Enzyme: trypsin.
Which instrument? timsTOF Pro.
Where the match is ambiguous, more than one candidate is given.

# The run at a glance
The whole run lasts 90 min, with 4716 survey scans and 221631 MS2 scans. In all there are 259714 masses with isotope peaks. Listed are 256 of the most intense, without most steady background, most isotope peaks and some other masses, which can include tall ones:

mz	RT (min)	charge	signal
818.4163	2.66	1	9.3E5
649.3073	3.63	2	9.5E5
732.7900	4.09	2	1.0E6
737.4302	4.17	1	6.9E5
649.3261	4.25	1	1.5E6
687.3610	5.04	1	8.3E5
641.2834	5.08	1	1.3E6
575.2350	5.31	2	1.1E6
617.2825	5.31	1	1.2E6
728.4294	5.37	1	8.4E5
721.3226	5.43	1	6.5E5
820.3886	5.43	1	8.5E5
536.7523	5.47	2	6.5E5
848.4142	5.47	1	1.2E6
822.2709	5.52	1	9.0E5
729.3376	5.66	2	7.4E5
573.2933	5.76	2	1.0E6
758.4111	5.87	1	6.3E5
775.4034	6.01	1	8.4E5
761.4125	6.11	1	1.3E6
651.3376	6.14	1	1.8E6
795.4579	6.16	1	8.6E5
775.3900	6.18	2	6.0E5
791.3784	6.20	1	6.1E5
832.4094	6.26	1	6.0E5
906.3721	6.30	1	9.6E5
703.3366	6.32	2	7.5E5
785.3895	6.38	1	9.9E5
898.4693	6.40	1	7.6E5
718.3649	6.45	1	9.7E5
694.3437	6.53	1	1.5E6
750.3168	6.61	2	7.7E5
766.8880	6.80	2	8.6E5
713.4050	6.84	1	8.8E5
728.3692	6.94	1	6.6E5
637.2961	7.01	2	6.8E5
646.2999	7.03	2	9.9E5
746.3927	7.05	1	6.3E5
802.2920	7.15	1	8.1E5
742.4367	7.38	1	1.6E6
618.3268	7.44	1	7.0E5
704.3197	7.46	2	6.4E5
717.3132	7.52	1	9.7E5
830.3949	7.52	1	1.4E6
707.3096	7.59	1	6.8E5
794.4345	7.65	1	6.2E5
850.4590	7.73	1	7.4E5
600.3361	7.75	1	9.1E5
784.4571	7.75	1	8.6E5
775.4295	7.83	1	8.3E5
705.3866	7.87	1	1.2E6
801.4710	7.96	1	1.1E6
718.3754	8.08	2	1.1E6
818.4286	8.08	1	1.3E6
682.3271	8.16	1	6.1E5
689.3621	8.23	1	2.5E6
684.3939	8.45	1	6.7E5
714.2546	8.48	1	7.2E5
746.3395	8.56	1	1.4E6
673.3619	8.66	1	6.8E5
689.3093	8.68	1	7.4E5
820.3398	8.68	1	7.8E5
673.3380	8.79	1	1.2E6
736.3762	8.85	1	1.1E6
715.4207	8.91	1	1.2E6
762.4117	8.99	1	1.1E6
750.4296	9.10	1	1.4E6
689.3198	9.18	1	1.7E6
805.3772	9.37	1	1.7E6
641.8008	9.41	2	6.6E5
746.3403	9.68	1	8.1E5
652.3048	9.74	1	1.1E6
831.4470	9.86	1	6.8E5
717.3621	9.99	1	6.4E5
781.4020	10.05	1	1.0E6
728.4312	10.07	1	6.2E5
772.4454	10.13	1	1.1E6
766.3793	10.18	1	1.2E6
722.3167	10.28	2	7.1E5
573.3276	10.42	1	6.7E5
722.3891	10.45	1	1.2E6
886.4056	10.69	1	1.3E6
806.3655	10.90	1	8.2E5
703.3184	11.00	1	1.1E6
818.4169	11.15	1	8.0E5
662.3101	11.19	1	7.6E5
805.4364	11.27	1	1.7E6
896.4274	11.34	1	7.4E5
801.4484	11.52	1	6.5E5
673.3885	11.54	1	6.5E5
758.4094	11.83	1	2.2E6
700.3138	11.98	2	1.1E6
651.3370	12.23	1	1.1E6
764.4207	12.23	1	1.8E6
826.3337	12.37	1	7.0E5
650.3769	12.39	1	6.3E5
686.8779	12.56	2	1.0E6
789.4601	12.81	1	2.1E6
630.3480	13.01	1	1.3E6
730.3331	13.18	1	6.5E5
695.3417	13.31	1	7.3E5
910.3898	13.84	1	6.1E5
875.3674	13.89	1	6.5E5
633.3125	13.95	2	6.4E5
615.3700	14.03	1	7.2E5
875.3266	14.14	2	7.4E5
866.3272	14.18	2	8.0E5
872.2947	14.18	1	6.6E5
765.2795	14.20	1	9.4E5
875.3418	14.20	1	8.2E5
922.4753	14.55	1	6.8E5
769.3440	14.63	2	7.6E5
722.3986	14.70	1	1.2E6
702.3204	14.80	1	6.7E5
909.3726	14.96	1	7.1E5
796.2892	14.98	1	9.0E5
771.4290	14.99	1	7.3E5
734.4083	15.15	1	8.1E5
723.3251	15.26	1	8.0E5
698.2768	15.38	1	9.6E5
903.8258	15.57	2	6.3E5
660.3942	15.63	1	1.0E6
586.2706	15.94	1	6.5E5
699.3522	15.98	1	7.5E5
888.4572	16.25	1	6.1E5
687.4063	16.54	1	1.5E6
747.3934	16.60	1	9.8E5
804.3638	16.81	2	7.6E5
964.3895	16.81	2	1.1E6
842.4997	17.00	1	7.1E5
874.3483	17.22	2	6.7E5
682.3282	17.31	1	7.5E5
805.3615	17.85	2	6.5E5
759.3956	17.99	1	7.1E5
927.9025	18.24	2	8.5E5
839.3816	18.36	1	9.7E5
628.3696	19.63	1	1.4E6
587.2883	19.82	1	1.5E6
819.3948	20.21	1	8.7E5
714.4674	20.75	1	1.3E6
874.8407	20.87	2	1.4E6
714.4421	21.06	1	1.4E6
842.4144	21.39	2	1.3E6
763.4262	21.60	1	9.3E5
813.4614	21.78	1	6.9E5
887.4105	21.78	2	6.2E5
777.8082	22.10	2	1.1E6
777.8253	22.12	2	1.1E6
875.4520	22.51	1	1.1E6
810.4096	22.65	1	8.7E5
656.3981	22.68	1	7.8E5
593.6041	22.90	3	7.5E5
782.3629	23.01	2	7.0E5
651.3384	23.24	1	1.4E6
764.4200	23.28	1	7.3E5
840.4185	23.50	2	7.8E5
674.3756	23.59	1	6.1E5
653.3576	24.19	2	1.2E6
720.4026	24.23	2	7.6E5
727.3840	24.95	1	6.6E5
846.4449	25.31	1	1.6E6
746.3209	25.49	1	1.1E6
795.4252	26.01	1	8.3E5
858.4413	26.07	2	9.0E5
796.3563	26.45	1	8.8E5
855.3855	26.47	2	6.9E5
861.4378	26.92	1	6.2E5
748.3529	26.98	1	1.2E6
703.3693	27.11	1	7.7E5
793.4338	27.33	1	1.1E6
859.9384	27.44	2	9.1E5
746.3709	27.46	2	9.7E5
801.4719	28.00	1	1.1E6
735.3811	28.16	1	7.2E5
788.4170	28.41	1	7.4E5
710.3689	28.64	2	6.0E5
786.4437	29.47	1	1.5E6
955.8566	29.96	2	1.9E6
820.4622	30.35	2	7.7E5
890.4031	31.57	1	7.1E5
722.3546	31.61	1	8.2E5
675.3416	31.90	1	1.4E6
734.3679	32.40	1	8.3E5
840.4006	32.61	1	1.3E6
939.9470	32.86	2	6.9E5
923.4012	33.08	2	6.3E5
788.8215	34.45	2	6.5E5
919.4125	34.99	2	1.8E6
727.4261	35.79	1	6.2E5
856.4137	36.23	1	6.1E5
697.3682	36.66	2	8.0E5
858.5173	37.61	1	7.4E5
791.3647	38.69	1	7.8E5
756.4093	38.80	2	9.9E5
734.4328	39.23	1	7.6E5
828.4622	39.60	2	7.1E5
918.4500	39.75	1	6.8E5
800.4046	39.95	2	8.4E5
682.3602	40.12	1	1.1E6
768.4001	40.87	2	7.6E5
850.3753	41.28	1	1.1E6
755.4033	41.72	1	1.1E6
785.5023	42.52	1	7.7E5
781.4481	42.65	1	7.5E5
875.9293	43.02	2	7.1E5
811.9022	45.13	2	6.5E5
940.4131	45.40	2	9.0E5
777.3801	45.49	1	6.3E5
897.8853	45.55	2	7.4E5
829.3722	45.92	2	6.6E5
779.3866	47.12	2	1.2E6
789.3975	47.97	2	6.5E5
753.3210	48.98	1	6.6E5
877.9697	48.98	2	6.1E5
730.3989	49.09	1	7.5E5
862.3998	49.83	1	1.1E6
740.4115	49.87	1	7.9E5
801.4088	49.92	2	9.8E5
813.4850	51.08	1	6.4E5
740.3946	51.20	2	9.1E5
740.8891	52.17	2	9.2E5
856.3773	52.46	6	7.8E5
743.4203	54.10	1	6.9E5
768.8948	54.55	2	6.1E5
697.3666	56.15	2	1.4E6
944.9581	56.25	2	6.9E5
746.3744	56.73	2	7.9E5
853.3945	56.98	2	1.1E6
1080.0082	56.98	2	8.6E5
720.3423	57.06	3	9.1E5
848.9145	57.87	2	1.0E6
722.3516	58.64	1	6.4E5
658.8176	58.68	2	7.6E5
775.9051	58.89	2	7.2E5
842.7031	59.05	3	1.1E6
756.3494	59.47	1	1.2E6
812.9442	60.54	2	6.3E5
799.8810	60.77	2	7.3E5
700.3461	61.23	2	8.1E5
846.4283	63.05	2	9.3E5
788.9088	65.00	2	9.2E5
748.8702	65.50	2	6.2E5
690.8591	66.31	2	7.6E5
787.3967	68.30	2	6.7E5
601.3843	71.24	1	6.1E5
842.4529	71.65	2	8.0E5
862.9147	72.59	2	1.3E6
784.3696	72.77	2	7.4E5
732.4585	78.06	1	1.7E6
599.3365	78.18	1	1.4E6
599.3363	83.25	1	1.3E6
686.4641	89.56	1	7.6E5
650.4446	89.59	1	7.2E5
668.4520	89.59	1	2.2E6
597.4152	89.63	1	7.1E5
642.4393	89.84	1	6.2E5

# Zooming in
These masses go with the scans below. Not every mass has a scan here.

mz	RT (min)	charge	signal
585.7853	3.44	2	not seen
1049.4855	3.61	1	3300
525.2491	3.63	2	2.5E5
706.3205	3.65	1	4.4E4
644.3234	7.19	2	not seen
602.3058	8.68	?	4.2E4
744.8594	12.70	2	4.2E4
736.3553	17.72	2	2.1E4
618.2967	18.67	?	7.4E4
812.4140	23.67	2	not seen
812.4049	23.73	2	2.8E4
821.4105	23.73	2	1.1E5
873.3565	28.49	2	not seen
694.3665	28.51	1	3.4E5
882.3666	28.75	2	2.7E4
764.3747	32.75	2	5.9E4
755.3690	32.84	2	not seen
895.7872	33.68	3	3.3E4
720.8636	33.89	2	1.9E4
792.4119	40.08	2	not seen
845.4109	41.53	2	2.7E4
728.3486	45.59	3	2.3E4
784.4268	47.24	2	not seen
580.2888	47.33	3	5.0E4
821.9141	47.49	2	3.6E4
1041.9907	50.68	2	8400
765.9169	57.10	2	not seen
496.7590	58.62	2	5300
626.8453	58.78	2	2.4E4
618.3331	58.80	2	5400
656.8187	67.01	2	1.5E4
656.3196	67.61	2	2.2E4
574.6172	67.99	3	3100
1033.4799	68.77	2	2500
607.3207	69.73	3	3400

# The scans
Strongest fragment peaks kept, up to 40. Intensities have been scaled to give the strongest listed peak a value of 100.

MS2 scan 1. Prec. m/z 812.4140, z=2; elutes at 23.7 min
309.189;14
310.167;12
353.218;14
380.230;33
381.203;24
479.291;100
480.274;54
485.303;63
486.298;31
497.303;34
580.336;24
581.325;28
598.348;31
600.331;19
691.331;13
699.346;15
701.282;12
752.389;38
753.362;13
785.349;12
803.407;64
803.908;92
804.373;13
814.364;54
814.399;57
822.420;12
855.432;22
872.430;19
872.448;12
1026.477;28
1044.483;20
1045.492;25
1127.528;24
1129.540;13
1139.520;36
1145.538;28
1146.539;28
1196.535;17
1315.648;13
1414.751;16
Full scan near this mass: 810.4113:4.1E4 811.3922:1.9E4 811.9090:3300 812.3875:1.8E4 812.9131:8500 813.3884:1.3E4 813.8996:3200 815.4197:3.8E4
Proposed peptide: QVVAVTGD(-h2o)GTNDGPALK
Reliability: 0.35
Runners-up: -
Ion assignments: 479.291: b5-18; 803.908: precursor-17^2+; 803.407: precursor-18^2+; 485.303: y5; 480.274: b5-17; 752.389: b8; 1139.520: b12; 497.303: b5; 380.230: b4-18; 598.348: b6; 1026.477: y11; 581.325: b6-17; 381.203: b4-17; 1127.528: y12; 580.336: b6-18; 600.331: y6; 1196.535: b13; 309.189: b3-18; 872.448: y9; 310.167: b3-17

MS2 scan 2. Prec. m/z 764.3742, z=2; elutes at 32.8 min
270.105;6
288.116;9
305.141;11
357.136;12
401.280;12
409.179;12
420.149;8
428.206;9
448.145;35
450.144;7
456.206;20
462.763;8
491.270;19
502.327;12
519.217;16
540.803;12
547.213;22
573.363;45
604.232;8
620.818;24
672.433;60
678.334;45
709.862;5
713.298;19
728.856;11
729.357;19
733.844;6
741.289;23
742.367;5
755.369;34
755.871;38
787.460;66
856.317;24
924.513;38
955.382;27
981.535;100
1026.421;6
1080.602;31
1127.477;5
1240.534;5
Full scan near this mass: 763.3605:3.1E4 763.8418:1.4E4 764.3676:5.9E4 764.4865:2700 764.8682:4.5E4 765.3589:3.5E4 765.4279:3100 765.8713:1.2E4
Proposed peptide: ATDC(cam)VGHDVATLLR
Reliability: 0.99
Runners-up: -
Ion assignments: 981.535: y9; 787.460: y7; 672.433: y6; 678.334: y12^2+; 573.363: y5; 755.871: precursor-17^2+; 924.513: y8; 448.145: b4; 755.369: precursor-18^2+; 1080.602: y10; 955.382: b9; 620.818: y11^2+; 856.317: b8; 741.289: b7; 547.213: b5; 713.298: a7; 729.357: y13^2+ isotope; 491.270: y9^2+; 519.217: a5; 409.179: VGHD internal; 502.327: y4; 401.280: y3; 540.803: y10^2+; 728.856: y13^2+; 288.116: b3; 604.232: b6; 420.149: a4; 462.763: y8^2+; 1026.421: b10; 270.105: b3-18; 1240.534: b12; 1127.477: b11

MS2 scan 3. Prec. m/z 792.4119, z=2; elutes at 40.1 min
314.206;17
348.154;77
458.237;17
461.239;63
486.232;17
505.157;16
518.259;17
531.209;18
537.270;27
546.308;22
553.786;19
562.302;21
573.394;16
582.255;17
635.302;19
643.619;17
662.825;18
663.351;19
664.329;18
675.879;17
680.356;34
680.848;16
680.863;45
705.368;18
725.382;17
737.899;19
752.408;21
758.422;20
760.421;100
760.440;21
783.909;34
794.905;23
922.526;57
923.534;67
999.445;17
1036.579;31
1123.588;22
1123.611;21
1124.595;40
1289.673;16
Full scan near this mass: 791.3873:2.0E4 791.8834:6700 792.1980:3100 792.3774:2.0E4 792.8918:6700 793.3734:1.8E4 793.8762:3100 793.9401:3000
Proposed peptide: SM(ox)LLSNPHDLSLLK
Reliability: 0.90
Runners-up: -
Ion assignments: 760.421: precursor-64^2+; 348.154: b3; 461.239: b4; 922.526: y8; 783.909: precursor-17^2+; 1036.579: y9; 1123.611: y10; 562.302: y10^2+; 553.786: y10-17^2+; 662.825: b12^2+; 314.206: LLS internal; 573.394: y5

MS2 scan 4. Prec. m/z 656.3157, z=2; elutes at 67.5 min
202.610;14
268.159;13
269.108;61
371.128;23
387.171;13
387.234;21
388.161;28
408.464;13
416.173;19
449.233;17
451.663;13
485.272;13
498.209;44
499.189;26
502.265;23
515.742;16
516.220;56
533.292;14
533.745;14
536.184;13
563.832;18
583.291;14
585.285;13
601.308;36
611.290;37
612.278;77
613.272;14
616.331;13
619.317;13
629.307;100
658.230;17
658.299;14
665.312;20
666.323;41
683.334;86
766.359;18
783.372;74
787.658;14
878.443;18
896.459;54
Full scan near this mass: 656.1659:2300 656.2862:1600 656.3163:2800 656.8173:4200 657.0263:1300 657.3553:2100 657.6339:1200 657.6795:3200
Proposed peptide: QVC(cam)QLPGLFSY
Reliability: 0.99
Runners-up: -
Ion assignments: 629.307: b5; 683.334: y6; 612.278: b5-17; 783.372: b7; 269.108: y2; 516.220: b4; 896.459: b8; 498.209: b4-18; 611.290: b5-18; 601.308: a5; 388.161: b3; 499.189: b4-17; 502.265: PGLFS internal; 416.173: y3; 878.443: b8-18; 766.359: b7-17

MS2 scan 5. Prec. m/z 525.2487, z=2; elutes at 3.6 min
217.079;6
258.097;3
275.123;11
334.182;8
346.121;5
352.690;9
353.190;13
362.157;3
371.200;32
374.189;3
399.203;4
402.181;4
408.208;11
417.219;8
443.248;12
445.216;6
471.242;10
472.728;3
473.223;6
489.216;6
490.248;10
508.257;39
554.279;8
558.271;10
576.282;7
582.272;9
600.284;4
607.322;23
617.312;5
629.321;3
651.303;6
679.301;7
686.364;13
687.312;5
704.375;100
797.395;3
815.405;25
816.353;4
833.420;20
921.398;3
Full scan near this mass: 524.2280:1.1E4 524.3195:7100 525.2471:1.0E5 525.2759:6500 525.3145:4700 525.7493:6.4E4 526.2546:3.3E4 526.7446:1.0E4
Proposed peptide: SEEPVHHSK
Reliability: 0.99
Runners-up: -
Ion assignments: 704.375: y6; 508.257: y4; 371.200: y3; 815.405: y7-18; 607.322: y5; 833.420: y7; 686.364: y6-18; 353.190: y3-18; 275.123: HH internal; 408.208: y7-18^2+; 558.271: PVHHS internal; 490.248: y4-18; 471.242: PVHH internal; 352.690: y6^2+; 334.182: PVH internal; 679.301: b6; 217.079: b2; 651.303: a6; 473.223: y8-17^2+; 346.121: b3; 816.353: b7; 374.189: VHH internal; 472.728: y8-18^2+

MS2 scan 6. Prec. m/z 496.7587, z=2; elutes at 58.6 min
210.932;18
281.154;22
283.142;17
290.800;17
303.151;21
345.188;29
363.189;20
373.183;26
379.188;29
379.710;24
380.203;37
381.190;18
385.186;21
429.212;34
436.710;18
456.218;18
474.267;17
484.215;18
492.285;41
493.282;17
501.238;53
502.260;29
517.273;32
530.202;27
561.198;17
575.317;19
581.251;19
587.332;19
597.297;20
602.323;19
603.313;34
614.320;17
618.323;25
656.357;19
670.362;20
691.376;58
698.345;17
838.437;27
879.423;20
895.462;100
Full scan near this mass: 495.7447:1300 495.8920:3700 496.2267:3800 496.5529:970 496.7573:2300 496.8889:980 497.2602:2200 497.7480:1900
Proposed peptide: PGFAQLTMK
Reliability: 0.99
Runners-up: -
Ion assignments: 895.462: y8; 691.376: y6; 501.238: b5; 492.285: y4; 603.313: y5-17; 345.188: a4; 838.437: y7; 373.183: b4; 597.297: b6-17; 602.323: y5-18; 484.215: b5-17; 474.267: y4-18; 698.345: b7-17; 614.320: b6

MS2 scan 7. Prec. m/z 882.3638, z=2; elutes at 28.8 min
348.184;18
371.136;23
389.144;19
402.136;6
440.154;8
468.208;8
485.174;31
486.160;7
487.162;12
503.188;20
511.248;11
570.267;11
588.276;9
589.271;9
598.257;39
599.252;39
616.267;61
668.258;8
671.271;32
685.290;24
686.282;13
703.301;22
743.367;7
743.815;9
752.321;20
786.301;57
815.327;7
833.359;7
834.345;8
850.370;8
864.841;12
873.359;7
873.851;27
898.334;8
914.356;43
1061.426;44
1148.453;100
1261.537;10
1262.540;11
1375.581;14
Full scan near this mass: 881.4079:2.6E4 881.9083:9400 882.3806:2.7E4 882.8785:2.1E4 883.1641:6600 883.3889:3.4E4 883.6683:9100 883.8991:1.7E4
Proposed peptide: EMQNLSFQDC(cam)YSNK
Reliability: 0.99
Runners-up: -
Ion assignments: 1148.453: y9; 616.267: b5; 786.301: y6; 1061.426: y8; 914.356: y7; 598.257: b5-18; 671.271: y5; 485.174: b4-18; 873.851: precursor-17^2+; 685.290: b6-18; 371.136: b3-18; 703.301: b6; 503.188: b4; 752.321: y12^2+; 389.144: b3; 348.184: y3; 1375.581: y11; 686.282: b6-17; 1262.540: y10 isotope; 511.248: y4; 1261.537: y10; 588.276: a5; 743.815: y12-17^2+; 850.370: b7; 873.359: precursor-18^2+; 486.160: b4-17

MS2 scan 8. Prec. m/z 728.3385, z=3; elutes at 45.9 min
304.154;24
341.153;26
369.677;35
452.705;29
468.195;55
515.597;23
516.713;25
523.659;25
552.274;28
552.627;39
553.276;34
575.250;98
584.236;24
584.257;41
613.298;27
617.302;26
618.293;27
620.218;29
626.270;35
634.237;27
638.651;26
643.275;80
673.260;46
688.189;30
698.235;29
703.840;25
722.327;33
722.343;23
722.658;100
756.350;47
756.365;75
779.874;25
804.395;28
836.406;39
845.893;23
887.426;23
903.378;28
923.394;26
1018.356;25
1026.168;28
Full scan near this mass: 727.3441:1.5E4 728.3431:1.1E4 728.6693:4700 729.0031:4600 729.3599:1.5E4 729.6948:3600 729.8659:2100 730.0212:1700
Proposed peptide: C(cam)GIHTGPLEDSLFLDHSER
Reliability: 0.90
Runners-up: -
Ion assignments: 722.658: precursor-17^3+; 575.250: b11-18^2+; 643.275: y5; 756.365: y6; 468.195: b4; 584.257: b11^2+; 836.406: b8; 626.270: b6; 369.677: y6-18^2+; 552.274: y9^2+; 618.293: y16^3+; 722.343: precursor-18^3+

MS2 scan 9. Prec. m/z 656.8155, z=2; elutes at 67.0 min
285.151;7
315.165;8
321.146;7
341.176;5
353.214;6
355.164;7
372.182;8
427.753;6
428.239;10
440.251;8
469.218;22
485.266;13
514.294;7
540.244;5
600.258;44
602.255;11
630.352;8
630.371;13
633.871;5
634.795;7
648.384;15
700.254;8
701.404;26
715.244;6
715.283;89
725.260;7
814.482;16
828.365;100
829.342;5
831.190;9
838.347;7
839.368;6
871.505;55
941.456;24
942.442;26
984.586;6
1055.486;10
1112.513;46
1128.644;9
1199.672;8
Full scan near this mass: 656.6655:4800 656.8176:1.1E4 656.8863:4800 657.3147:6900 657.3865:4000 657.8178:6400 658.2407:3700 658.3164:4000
Proposed peptide: SLGNLLDMMYR
Reliability: 0.99
Runners-up: -
Ion assignments: 828.365: y6; 715.283: y5; 1112.513: y9; 600.258: y4; 941.456: y7; 469.218: y3; 485.266: b5; 1055.486: y8; 372.182: b4; 285.151: LGN internal

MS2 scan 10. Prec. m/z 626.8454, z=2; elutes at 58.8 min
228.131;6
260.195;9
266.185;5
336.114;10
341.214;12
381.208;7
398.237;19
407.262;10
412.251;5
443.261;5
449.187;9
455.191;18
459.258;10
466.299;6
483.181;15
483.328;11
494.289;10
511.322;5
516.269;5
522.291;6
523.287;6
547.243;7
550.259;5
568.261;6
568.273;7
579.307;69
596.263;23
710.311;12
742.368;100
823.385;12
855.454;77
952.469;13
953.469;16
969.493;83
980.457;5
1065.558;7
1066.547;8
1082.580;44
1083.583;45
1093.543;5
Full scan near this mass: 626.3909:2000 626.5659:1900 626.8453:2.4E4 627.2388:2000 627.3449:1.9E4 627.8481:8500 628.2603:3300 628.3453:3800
Proposed peptide: AVLNLYGDFIK
Reliability: 0.99
Runners-up: -
Ion assignments: 742.368: y6; 969.493: y8; 855.454: y7; 579.307: y5; 1083.583: y9 isotope; 1082.580: y9; 398.237: b4; 483.181: YGDF internal; 952.469: y8-17; 341.214: LNL internal; 483.328: a5; 407.262: y3; 494.289: b5-17; 336.114: YGD internal; 260.195: y2; 381.208: b4-17; 1065.558: y9-17; 228.131: LN internal; 522.291: y4; 266.185: b3-18; 511.322: b5

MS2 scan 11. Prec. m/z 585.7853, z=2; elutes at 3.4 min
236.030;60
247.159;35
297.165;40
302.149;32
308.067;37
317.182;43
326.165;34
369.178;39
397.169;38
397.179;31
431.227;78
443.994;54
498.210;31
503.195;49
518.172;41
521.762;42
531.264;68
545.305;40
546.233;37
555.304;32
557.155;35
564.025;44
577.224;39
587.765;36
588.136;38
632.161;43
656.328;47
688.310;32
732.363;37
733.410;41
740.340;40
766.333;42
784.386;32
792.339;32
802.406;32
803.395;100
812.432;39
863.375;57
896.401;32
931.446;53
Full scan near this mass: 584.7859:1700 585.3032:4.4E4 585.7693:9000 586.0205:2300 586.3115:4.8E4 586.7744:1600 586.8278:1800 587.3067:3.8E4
Proposed peptide: (pyro)-QKEEELQGAR
Reliability: 0.90
Runners-up: -
Ion assignments: 931.446: y8; 656.328: y6-17; 521.762: y9-17^2+; 740.340: b6; 369.178: b3; 802.406: y7; 784.386: y7-18; 498.210: b4

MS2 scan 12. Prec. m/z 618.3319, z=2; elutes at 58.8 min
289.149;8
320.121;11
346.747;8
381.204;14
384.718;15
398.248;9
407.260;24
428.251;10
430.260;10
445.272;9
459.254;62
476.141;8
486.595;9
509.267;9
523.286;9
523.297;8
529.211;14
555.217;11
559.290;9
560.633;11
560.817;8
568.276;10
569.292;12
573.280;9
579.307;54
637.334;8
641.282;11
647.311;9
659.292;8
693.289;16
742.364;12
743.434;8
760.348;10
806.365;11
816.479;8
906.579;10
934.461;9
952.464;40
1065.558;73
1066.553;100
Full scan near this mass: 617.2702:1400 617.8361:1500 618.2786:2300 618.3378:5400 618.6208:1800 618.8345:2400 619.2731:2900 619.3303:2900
Relative to scan 10, the neutral mass is about 17.03 Da lighter. Shared peaks include scan 10's y3, y5 and y6. Shifted by that mass: that scan's b4 to 381.204, y8 to 952.464, y9 to 1065.558.
Proposed peptide: AVLN(-nh3)LYGDFIK
Reliability: 0.75
Runners-up: -
Ion assignments: 1065.558: y9; 579.307: y5; 952.464: y8; 407.260: y3; 381.204: b4; 742.364: y6; 320.121: GDF internal; 934.461: y8-18

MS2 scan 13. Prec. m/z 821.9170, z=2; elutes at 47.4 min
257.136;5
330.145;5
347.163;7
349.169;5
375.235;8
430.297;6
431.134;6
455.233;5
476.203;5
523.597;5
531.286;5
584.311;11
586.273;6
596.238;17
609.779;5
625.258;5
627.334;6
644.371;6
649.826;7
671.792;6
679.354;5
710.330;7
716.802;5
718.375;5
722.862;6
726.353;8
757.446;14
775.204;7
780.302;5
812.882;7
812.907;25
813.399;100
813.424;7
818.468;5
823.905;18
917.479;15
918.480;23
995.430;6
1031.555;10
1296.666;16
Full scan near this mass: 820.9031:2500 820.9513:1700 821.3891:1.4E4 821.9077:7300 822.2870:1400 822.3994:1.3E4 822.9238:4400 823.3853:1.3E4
Proposed peptide: QAFEHLC(cam)LLQEVR
Reliability: 0.99
Runners-up: -
Ion assignments: 813.399: precursor-17^2+; 812.907: precursor-18^2+; 596.238: b5-17; 1296.666: y10; 917.479: y7; 757.446: y6; 584.311: y9^2+; 726.353: b6; 347.163: b3; 644.371: y5; 627.334: y5-17; 330.145: b3-17; 531.286: y4; 476.203: b4

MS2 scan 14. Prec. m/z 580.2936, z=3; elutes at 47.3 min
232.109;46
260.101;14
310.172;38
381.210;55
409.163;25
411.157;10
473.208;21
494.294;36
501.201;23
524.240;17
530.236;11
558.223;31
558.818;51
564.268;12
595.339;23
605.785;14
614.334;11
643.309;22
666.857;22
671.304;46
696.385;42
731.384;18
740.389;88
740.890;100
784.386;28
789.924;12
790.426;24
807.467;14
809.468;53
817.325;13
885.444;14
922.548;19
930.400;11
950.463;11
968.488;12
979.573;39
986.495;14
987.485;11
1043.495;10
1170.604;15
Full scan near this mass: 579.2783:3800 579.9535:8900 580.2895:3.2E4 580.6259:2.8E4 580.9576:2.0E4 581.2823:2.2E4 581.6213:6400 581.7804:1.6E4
Proposed peptide: C(cam)VFSEHGLLTTIAYK
Reliability: 0.50
Runners-up: C(cam)VFSEHGLLTTLAYK - 0.50
Ion assignments (first sequence): 740.890: y13^2+ isotope; 740.389: y13^2+; 381.210: y3; 809.468: y7; 558.818: y10^2+; 232.109: a2; 696.385: y6; 979.573: y9; 310.172: y2; 494.294: y4; 409.163: b7^2+; 595.339: y5; 501.201: FSEH internal; 666.857: y12^2+; 922.548: y8; 731.384: y13-18^2+; 260.101: b2; 817.325: b7; 789.924: y14^2+; 614.334: y11-18^2+; 930.400: b8; 1043.495: b9; 411.157: SEHG internal

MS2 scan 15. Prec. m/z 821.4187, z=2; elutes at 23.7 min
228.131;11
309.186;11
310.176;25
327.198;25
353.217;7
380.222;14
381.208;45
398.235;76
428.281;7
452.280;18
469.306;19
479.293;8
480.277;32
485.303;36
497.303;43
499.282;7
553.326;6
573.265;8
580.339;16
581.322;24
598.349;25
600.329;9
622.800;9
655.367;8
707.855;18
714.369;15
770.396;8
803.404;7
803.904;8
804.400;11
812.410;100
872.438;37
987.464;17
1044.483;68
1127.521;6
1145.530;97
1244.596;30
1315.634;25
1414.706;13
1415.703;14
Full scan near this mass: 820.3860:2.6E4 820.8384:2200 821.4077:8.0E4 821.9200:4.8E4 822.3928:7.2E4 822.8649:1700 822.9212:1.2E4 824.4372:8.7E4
Proposed peptide: QVVAVTGDGTNDGPALK
Reliability: 0.99
Runners-up: -
Ion assignments: 812.410: precursor-18^2+; 1145.530: y12; 398.235: b4; 1044.483: y11; 381.208: b4-17; 497.303: b5; 872.438: y9; 485.303: y5; 480.277: b5-17; 1244.596: y13; 1315.634: y14; 327.198: b3; 310.176: b3-17; 598.349: b6; 581.322: b6-17; 469.306: a5; 707.855: y15^2+; 987.464: y10; 580.339: b6-18; 714.369: y7; 1415.703: y15 isotope; 380.222: b4-18; 1414.706: y15; 309.186: b3-18; 228.131: b2; 622.800: y13^2+; 600.329: y6; 770.396: b8; 479.293: b5-18; 655.367: b7; 573.265: y12^2+; 428.281: y4; 1127.521: y12-18

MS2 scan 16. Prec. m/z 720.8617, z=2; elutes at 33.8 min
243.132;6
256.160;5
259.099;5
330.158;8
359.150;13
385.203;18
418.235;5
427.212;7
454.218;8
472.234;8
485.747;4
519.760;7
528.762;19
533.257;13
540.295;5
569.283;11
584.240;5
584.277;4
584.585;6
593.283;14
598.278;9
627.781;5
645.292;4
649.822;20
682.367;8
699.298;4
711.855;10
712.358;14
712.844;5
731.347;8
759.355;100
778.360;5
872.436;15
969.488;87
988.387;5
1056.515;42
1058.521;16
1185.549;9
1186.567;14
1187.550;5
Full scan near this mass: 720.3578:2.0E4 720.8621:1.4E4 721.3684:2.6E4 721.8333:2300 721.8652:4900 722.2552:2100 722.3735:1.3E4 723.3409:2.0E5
Proposed peptide: AALESPIPEDKDR
Reliability: 0.99
Runners-up: -
Ion assignments: 759.355: y6; 969.488: y8; 1056.515: y9; 649.822: y11^2+; 528.762: y9^2+; 385.203: b4; 872.436: y7; 593.283: y10^2+; 712.358: precursor-18^2+ isotope; 359.150: DKD internal; 533.257: y4; 569.283: b6; 711.855: precursor-18^2+; 1185.549: y10; 472.234: b5; 454.218: b5-18; 682.367: b7; 427.212: LESP internal; 519.760: y9-18^2+; 243.132: LE internal; 418.235: y3; 256.160: b3; 584.277: y10-18^2+

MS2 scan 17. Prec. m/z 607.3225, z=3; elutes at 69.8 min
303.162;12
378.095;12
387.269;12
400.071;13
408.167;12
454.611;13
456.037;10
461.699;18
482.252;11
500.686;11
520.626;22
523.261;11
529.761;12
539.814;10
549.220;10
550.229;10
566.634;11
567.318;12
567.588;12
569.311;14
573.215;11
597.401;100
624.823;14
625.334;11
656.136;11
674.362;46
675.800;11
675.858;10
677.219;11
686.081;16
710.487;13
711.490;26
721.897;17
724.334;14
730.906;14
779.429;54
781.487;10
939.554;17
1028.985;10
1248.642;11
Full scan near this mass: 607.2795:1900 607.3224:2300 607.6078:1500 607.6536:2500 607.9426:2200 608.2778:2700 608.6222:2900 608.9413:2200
Proposed peptide: DFPLVDGHNDLPLVLR
Reliability: 0.99
Runners-up: -
Ion assignments: 597.401: y5; 779.429: y14^2+; 674.362: y12^2+; 939.554: y8; 721.897: y13-18^2+; 730.906: y13^2+; 624.823: y11^2+; 710.487: y6; 567.318: y10^2+; 387.269: y3; 1248.642: y11; 482.252: PLVDG internal

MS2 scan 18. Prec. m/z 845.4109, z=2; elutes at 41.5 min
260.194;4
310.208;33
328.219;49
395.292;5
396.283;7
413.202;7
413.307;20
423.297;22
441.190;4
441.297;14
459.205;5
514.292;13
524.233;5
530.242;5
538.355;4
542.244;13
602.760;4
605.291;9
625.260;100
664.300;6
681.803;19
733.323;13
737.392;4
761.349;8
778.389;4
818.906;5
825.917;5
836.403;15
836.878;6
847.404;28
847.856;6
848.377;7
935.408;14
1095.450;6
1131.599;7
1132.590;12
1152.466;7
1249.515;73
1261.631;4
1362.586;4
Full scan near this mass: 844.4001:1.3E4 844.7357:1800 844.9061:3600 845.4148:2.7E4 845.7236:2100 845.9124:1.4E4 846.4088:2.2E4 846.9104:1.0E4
Proposed peptide: LLTLPGC(cam)SSSC(cam)PLER
Reliability: 0.99
Runners-up: -
Ion assignments: 625.260: y11^2+; 1249.515: y11; 328.219: b3; 310.208: b3-18; 423.297: b4-18; 413.307: a4; 681.803: y12^2+; 836.403: precursor-18^2+; 935.408: y8; 441.297: b4; 514.292: y4; 761.349: y6; 848.377: y7; 1152.466: y10; 1095.450: y9; 459.205: y8-18^2+; 1362.586: y12; 538.355: b5; 737.392: b7-18

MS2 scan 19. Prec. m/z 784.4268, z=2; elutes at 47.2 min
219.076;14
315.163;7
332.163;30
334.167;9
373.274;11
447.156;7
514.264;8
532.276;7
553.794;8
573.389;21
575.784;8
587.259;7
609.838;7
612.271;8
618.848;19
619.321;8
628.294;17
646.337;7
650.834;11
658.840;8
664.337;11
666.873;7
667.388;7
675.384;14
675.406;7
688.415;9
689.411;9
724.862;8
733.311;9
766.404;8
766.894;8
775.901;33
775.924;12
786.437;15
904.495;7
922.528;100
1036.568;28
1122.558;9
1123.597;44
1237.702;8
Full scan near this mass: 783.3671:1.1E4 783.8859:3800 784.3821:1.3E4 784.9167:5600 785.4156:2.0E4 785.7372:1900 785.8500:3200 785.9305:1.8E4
Against scan 3, this peptide measures about 15.97 Da lighter. Recurring here: that scan's y5, y8, y9 and y10.
Proposed peptide: SMLLSNPHDLSLLK
Reliability: 0.99
Runners-up: -
Ion assignments: 922.528: y8; 1123.597: y10; 332.163: b3; 1036.568: y9; 573.389: y5; 618.848: y11^2+; 628.294: b6-18; 675.384: y12^2+; 219.076: b2; 775.924: precursor-17^2+; 373.274: y3; 688.415: y6; 514.264: b5-18; 553.794: y10-17^2+; 609.838: y11-18^2+; 666.873: y12-17^2+; 532.276: b5; 315.163: LSN internal

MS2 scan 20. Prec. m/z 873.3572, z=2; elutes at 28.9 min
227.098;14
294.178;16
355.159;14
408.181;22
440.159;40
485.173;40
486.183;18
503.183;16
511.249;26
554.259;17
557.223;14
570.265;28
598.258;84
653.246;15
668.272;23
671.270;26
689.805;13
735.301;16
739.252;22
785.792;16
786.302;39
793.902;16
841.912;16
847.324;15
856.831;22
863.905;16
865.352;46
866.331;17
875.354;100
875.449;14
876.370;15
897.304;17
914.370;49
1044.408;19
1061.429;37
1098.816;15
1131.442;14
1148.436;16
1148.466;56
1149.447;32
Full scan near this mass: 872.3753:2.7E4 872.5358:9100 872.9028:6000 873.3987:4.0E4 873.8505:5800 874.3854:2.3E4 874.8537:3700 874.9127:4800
Compared with scan 7, this peptide measures about 18.01 Da lighter. Recurring here: that scan's y4, y5, y6, y7, y8 and y9. Shifted by that mass: scan 7's b4 to 485.173, b5 to 598.258.
Proposed peptide: (pyro)-EMQNLSFQDC(cam)YSNK
Reliability: 0.75
Runners-up: -
Ion assignments: 598.258: b5; 1148.466: y9; 914.370: y7; 485.173: b4; 786.302: y6; 1061.429: y8; 570.265: a5; 671.270: y5; 511.249: y4; 668.272: b6-17; 1044.408: y8-17; 1131.442: y9-17

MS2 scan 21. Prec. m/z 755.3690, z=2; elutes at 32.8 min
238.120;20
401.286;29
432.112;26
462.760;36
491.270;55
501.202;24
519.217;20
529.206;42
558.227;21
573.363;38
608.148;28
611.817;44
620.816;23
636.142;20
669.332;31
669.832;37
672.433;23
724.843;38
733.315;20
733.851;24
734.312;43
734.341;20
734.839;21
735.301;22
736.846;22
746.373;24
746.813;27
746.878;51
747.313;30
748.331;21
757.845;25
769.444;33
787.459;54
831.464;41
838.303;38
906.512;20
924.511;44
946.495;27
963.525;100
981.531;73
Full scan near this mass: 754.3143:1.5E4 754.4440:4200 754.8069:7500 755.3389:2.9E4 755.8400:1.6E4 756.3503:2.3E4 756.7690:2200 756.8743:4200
Against scan 2, the neutral mass is about 18.01 Da lighter. Shared peaks include scan 2's y5, y6, y7, y8, y8^2+, y9, y9^2+ and y11^2+. Shifted by that mass, divided by the ion's charge: scan 2's b5 to 529.206, b8 to 838.303, y12^2+ to 669.332.
Proposed peptide: ATD(-h2o)C(cam)VGHDVATLLR
Reliability: 0.70
Runners-up: AT(-h2o)DC(cam)VGHDVATLLR - 0.15
Ion assignments (first sequence): 963.525: y9-18; 981.531: y9; 491.270: y9^2+; 787.459: y7; 611.817: y11-18^2+; 924.511: y8; 529.206: b5; 573.363: y5; 838.303: b8; 669.832: y12^2+ isotope; 462.760: y8^2+; 769.444: y7-18; 669.332: y12^2+; 401.286: y3; 746.373: precursor-18^2+; 501.202: a5; 620.816: y11^2+; 672.433: y6; 906.512: y8-18

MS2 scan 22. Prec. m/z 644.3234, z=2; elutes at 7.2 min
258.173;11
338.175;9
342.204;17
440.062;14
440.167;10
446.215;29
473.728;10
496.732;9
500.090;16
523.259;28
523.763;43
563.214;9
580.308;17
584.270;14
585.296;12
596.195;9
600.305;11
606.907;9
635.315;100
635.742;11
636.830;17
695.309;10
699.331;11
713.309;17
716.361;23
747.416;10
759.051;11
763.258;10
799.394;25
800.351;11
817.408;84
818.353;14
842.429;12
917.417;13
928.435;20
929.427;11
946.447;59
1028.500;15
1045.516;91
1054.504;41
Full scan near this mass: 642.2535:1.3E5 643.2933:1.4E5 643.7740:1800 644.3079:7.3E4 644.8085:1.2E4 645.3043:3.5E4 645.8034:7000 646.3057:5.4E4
Proposed peptide: EIVETNRPDSK
Reliability: 0.99
Runners-up: -
Ion assignments: 635.315: precursor-18^2+; 1045.516: y9; 817.408: y7; 946.447: y8; 1054.504: b9; 523.259: y9^2+; 799.394: y7-18; 716.361: y6; 928.435: y8-18; 842.429: b7; 585.296: y5-17; 699.331: y6-17; 929.427: y8-17; 473.728: y8^2+

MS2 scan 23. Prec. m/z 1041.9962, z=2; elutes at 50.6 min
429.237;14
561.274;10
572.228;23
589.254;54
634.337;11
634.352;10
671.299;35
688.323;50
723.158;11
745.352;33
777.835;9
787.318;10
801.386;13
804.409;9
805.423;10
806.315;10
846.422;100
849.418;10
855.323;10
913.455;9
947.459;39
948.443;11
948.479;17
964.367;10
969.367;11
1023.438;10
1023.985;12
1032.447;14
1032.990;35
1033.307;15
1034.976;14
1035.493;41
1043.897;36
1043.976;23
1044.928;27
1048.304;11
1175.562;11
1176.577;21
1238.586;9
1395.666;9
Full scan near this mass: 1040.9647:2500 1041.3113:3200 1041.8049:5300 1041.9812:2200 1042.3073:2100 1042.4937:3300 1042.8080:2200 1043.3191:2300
Proposed peptide: QMSEIVGYDLTPDSGTTLR
Reliability: 0.90
Runners-up: -
Ion assignments: 846.422: y8; 589.254: b5; 688.323: b6; 947.459: y9; 1032.990: precursor-18^2+; 671.299: b6-17; 745.352: b7; 572.228: b5-17; 1175.562: y11; 634.352: y6; 1023.438: b9; 1395.666: y13; 804.409: y15^2+

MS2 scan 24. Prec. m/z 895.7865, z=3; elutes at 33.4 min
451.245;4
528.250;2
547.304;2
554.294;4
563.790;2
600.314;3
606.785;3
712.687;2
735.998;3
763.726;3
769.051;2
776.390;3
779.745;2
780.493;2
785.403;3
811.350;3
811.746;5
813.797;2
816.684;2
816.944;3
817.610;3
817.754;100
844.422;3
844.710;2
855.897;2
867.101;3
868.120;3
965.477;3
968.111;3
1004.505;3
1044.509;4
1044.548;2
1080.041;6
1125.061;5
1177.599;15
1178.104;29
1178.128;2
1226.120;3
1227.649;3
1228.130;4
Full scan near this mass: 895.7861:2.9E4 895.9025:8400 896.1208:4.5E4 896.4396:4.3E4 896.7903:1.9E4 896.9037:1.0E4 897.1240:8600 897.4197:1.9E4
Proposed peptide: SFPVTMLPGDGVGPELMHAVKEVFK
Reliability: 0.45
Runners-up: -
Ion assignments: 1178.104: y22^2+ isotope; 1177.599: y22^2+; 776.390: b7; 1226.120: y23^2+

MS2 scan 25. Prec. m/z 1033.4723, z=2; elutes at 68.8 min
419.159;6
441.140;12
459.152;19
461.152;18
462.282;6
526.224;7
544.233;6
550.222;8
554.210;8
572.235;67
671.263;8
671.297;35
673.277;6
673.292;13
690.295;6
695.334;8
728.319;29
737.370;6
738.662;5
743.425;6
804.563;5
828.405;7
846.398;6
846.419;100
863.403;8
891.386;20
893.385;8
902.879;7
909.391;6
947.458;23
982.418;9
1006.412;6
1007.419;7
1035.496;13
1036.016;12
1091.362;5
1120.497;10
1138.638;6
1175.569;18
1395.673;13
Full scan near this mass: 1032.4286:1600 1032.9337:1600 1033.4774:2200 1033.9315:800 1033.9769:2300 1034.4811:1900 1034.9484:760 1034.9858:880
Relative to scan 23, the neutral mass is about 17.05 Da lighter. Recurring here: that scan's y8, y9, y11 and y13. Shifted by that mass: that scan's b7 to 728.319, b9 to 1006.412.
Proposed peptide: (pyro)-QMSEIVGYDLTPDSGTTLR
Reliability: 0.90
Runners-up: -
Ion assignments: 846.419: y8; 572.235: b5; 671.297: b6; 728.319: b7; 947.458: y9; 891.386: b8; 459.152: b4; 1175.569: y11; 1395.673: y13; 441.140: b4-18; 1007.419: b9 isotope; 828.405: y8-18; 1006.412: b9

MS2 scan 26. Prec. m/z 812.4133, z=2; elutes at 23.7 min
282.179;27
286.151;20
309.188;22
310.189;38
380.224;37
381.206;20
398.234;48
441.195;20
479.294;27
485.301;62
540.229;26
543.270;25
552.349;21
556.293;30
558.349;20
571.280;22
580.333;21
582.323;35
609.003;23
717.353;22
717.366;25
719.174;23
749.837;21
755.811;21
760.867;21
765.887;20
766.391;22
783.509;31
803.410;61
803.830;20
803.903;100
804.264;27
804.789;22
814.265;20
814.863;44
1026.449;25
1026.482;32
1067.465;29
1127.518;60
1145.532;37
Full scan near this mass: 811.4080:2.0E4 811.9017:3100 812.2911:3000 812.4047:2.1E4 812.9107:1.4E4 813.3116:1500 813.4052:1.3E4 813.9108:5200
Proposed peptide: QVVAVTGDGTND(-h2o)GPALK
Reliability: 0.25
Runners-up: QVVAVTGDGT(-h2o)NDGPALK - 0.10; QVVAVTGD(-h2o)GTNDGPALK - 0.05
Ion assignments (first sequence): 803.903: precursor-17^2+; 485.301: y5; 803.410: precursor-18^2+; 1127.518: y12; 398.234: b4; 380.224: b4-18; 582.323: y6; 1026.482: y11; 282.179: PAL internal; 479.294: b5-18; 309.188: b3-18; 580.333: b6-18; 381.206: b4-17

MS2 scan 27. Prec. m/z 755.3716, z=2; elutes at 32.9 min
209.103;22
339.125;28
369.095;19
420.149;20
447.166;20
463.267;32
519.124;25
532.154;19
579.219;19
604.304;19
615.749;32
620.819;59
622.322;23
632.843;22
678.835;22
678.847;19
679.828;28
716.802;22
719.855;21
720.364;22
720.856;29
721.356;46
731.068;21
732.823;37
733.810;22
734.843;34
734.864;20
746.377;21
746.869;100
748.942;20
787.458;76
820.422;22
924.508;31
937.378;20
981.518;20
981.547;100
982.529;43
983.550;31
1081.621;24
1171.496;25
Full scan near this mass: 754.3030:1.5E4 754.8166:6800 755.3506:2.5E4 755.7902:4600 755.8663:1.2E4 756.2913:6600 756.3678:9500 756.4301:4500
Proposed peptide: no confident match

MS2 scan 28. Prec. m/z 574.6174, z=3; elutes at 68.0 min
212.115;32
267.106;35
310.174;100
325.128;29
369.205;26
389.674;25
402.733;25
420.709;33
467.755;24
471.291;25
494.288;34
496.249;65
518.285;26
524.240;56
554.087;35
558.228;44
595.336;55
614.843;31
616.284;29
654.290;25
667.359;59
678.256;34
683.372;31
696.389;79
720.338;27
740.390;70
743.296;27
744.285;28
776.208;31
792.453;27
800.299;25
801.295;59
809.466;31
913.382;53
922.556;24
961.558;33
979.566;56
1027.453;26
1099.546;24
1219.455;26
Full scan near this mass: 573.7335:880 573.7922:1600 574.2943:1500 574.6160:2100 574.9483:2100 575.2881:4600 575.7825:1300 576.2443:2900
Proposed peptide: C(pyrocam)VFSEHGLLTTIAYK
Reliability: 0.35
Runners-up: C(pyrocam)VFSEHGLLTTLAYK - 0.35
Ion assignments (first sequence): 310.174: y2; 696.389: y6; 740.390: y13^2+; 979.566: y9; 595.336: y5; 913.382: b8; 267.106: EH internal; 494.288: y4; 961.558: y9-18; 809.466: y7; 792.453: y7-17; 800.299: b7; 922.556: y8

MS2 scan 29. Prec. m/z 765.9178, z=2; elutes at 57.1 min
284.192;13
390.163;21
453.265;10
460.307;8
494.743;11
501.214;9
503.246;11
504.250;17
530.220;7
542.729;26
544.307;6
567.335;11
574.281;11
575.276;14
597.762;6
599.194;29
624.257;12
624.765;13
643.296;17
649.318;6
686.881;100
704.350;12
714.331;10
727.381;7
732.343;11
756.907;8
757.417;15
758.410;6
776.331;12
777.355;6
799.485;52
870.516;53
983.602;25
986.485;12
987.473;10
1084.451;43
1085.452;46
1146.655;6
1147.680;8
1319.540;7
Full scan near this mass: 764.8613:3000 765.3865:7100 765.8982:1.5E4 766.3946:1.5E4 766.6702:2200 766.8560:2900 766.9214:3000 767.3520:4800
Proposed peptide: GTPEYLAPEIILSK
Reliability: 0.90
Runners-up: -
Ion assignments: 686.881: y12^2+; 870.516: y8; 799.485: y7; 983.602: y9; 390.163: PEY internal; 643.296: b6-18; 704.350: a7; 503.246: PEYL internal; 574.281: PEYLA internal; 732.343: b7; 714.331: b7-18; 453.265: PEII internal; 460.307: y4; 756.907: precursor-18^2+; 530.220: b5-18; 1146.655: y10

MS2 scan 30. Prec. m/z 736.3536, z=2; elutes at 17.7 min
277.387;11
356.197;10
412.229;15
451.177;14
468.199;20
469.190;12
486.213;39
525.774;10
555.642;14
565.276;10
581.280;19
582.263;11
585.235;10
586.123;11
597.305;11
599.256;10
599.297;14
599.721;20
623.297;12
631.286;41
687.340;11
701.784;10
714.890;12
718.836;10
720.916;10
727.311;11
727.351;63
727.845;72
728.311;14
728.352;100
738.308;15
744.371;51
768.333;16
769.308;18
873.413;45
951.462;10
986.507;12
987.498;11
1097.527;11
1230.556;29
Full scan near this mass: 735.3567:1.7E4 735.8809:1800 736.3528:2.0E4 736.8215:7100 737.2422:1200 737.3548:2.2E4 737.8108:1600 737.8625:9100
Proposed peptide: QIDELEGQFHQK
Reliability: 0.90
Runners-up: -
Ion assignments: 728.352: b6; 727.845: precursor-17^2+; 727.351: precursor-18^2+; 744.371: y6; 873.413: y7; 486.213: b4; 1230.556: y10; 468.199: b4-18; 581.280: b5-18; 768.333: b7-17; 412.229: y3; 599.297: b5; 986.507: y8; 469.190: b4-17; 687.340: y5; 582.263: b5-17; 1097.527: y9-18

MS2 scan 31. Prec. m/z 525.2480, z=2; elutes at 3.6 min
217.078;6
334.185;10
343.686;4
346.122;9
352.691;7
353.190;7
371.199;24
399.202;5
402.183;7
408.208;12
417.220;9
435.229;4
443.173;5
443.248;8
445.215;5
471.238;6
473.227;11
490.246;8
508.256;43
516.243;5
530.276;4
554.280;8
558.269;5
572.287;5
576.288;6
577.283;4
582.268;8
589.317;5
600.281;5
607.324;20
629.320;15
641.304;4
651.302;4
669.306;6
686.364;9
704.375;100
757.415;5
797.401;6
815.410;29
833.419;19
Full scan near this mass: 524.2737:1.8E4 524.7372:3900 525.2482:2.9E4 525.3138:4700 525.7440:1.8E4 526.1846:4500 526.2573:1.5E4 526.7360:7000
Same precursor as scan 5 and at about the same time. The peaks in common include that scan's b2, b3, y3, y4, y5, y6, y6^2+ and y7.
Proposed peptide: SEEPVHHSK
Reliability: 0.99
Runners-up: -
Ion assignments: 704.375: y6; 508.256: y4; 815.410: y7-18; 371.199: y3; 607.324: y5; 833.419: y7; 408.208: y7-18^2+; 334.185: PVH internal; 346.122: b3; 686.364: y6-18; 490.246: y4-18; 353.190: y3-18; 352.691: y6^2+; 471.238: PVHH internal; 217.078: b2; 589.317: y5-18; 443.173: b4; 516.243: precursor-18^2+; 558.269: PVHHS internal; 343.686: y6-18^2+

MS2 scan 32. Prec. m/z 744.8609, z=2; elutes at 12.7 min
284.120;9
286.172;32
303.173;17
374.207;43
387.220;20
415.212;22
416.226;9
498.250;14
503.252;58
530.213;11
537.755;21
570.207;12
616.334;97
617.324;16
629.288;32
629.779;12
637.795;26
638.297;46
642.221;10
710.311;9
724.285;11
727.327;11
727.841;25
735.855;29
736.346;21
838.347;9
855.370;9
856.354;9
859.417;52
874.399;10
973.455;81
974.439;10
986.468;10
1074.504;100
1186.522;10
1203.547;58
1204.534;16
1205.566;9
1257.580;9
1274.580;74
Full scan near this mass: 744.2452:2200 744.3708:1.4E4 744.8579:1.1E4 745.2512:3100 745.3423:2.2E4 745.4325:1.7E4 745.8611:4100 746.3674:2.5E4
Proposed peptide: TIAETNNELEAQR
Reliability: 0.99
Runners-up: -
Ion assignments: 1074.504: y9; 616.334: y5; 973.455: y8; 1274.580: y11; 503.252: y4; 1203.547: y10; 859.417: y7; 374.207: y3; 286.172: b3; 735.855: precursor-18^2+; 637.795: y11^2+; 415.212: b4; 736.346: precursor-17^2+; 537.755: y9^2+; 387.220: a4; 303.173: y2; 498.250: b5-18; 986.468: b9; 1186.522: y10-17; 855.370: b8-18; 856.354: b8-17

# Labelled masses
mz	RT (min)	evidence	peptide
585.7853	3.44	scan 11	(pyro)-QKEEELQGAR
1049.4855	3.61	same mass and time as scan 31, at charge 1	SEEPVHHSK
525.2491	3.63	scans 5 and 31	SEEPVHHSK
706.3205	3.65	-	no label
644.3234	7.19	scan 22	EIVETNRPDSK
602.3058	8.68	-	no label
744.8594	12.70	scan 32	TIAETNNELEAQR
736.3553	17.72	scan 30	QIDELEGQFHQK
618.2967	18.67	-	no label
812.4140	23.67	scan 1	QVVAVTGD(-h2o)GTNDGPALK (only a guess)
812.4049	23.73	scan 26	QVVAVTGDGTND(-h2o)GPALK (only a guess)
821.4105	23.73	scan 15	QVVAVTGDGTNDGPALK
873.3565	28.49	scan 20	(pyro)-EMQNLSFQDC(cam)YSNK (uncertain)
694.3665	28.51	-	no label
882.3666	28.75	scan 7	EMQNLSFQDC(cam)YSNK
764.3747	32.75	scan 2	ATDC(cam)VGHDVATLLR
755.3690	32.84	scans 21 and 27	ATD(-h2o)C(cam)VGHDVATLLR (site uncertain)
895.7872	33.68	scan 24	SFPVTMLPGDGVGPELMHAVKEVFK (only a guess)
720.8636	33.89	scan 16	AALESPIPEDKDR
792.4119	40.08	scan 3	SM(ox)LLSNPHDLSLLK
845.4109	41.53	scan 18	LLTLPGC(cam)SSSC(cam)PLER
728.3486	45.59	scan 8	C(cam)GIHTGPLEDSLFLDHSER
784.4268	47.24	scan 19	SMLLSNPHDLSLLK
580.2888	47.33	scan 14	C(cam)VFSEHGLLTTIAYK (I or L uncertain)
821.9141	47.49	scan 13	QAFEHLC(cam)LLQEVR
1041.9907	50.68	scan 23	QMSEIVGYDLTPDSGTTLR
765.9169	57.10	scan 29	GTPEYLAPEIILSK
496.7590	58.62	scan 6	PGFAQLTMK
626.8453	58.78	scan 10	AVLNLYGDFIK
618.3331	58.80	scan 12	AVLN(-nh3)LYGDFIK (uncertain)
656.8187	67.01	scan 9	SLGNLLDMMYR
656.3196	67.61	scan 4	QVC(cam)QLPGLFSY
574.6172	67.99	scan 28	C(pyrocam)VFSEHGLLTTIAYK (only a guess)
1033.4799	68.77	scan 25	(pyro)-QMSEIVGYDLTPDSGTTLR
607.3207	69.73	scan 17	DFPLVDGHNDLPLVLR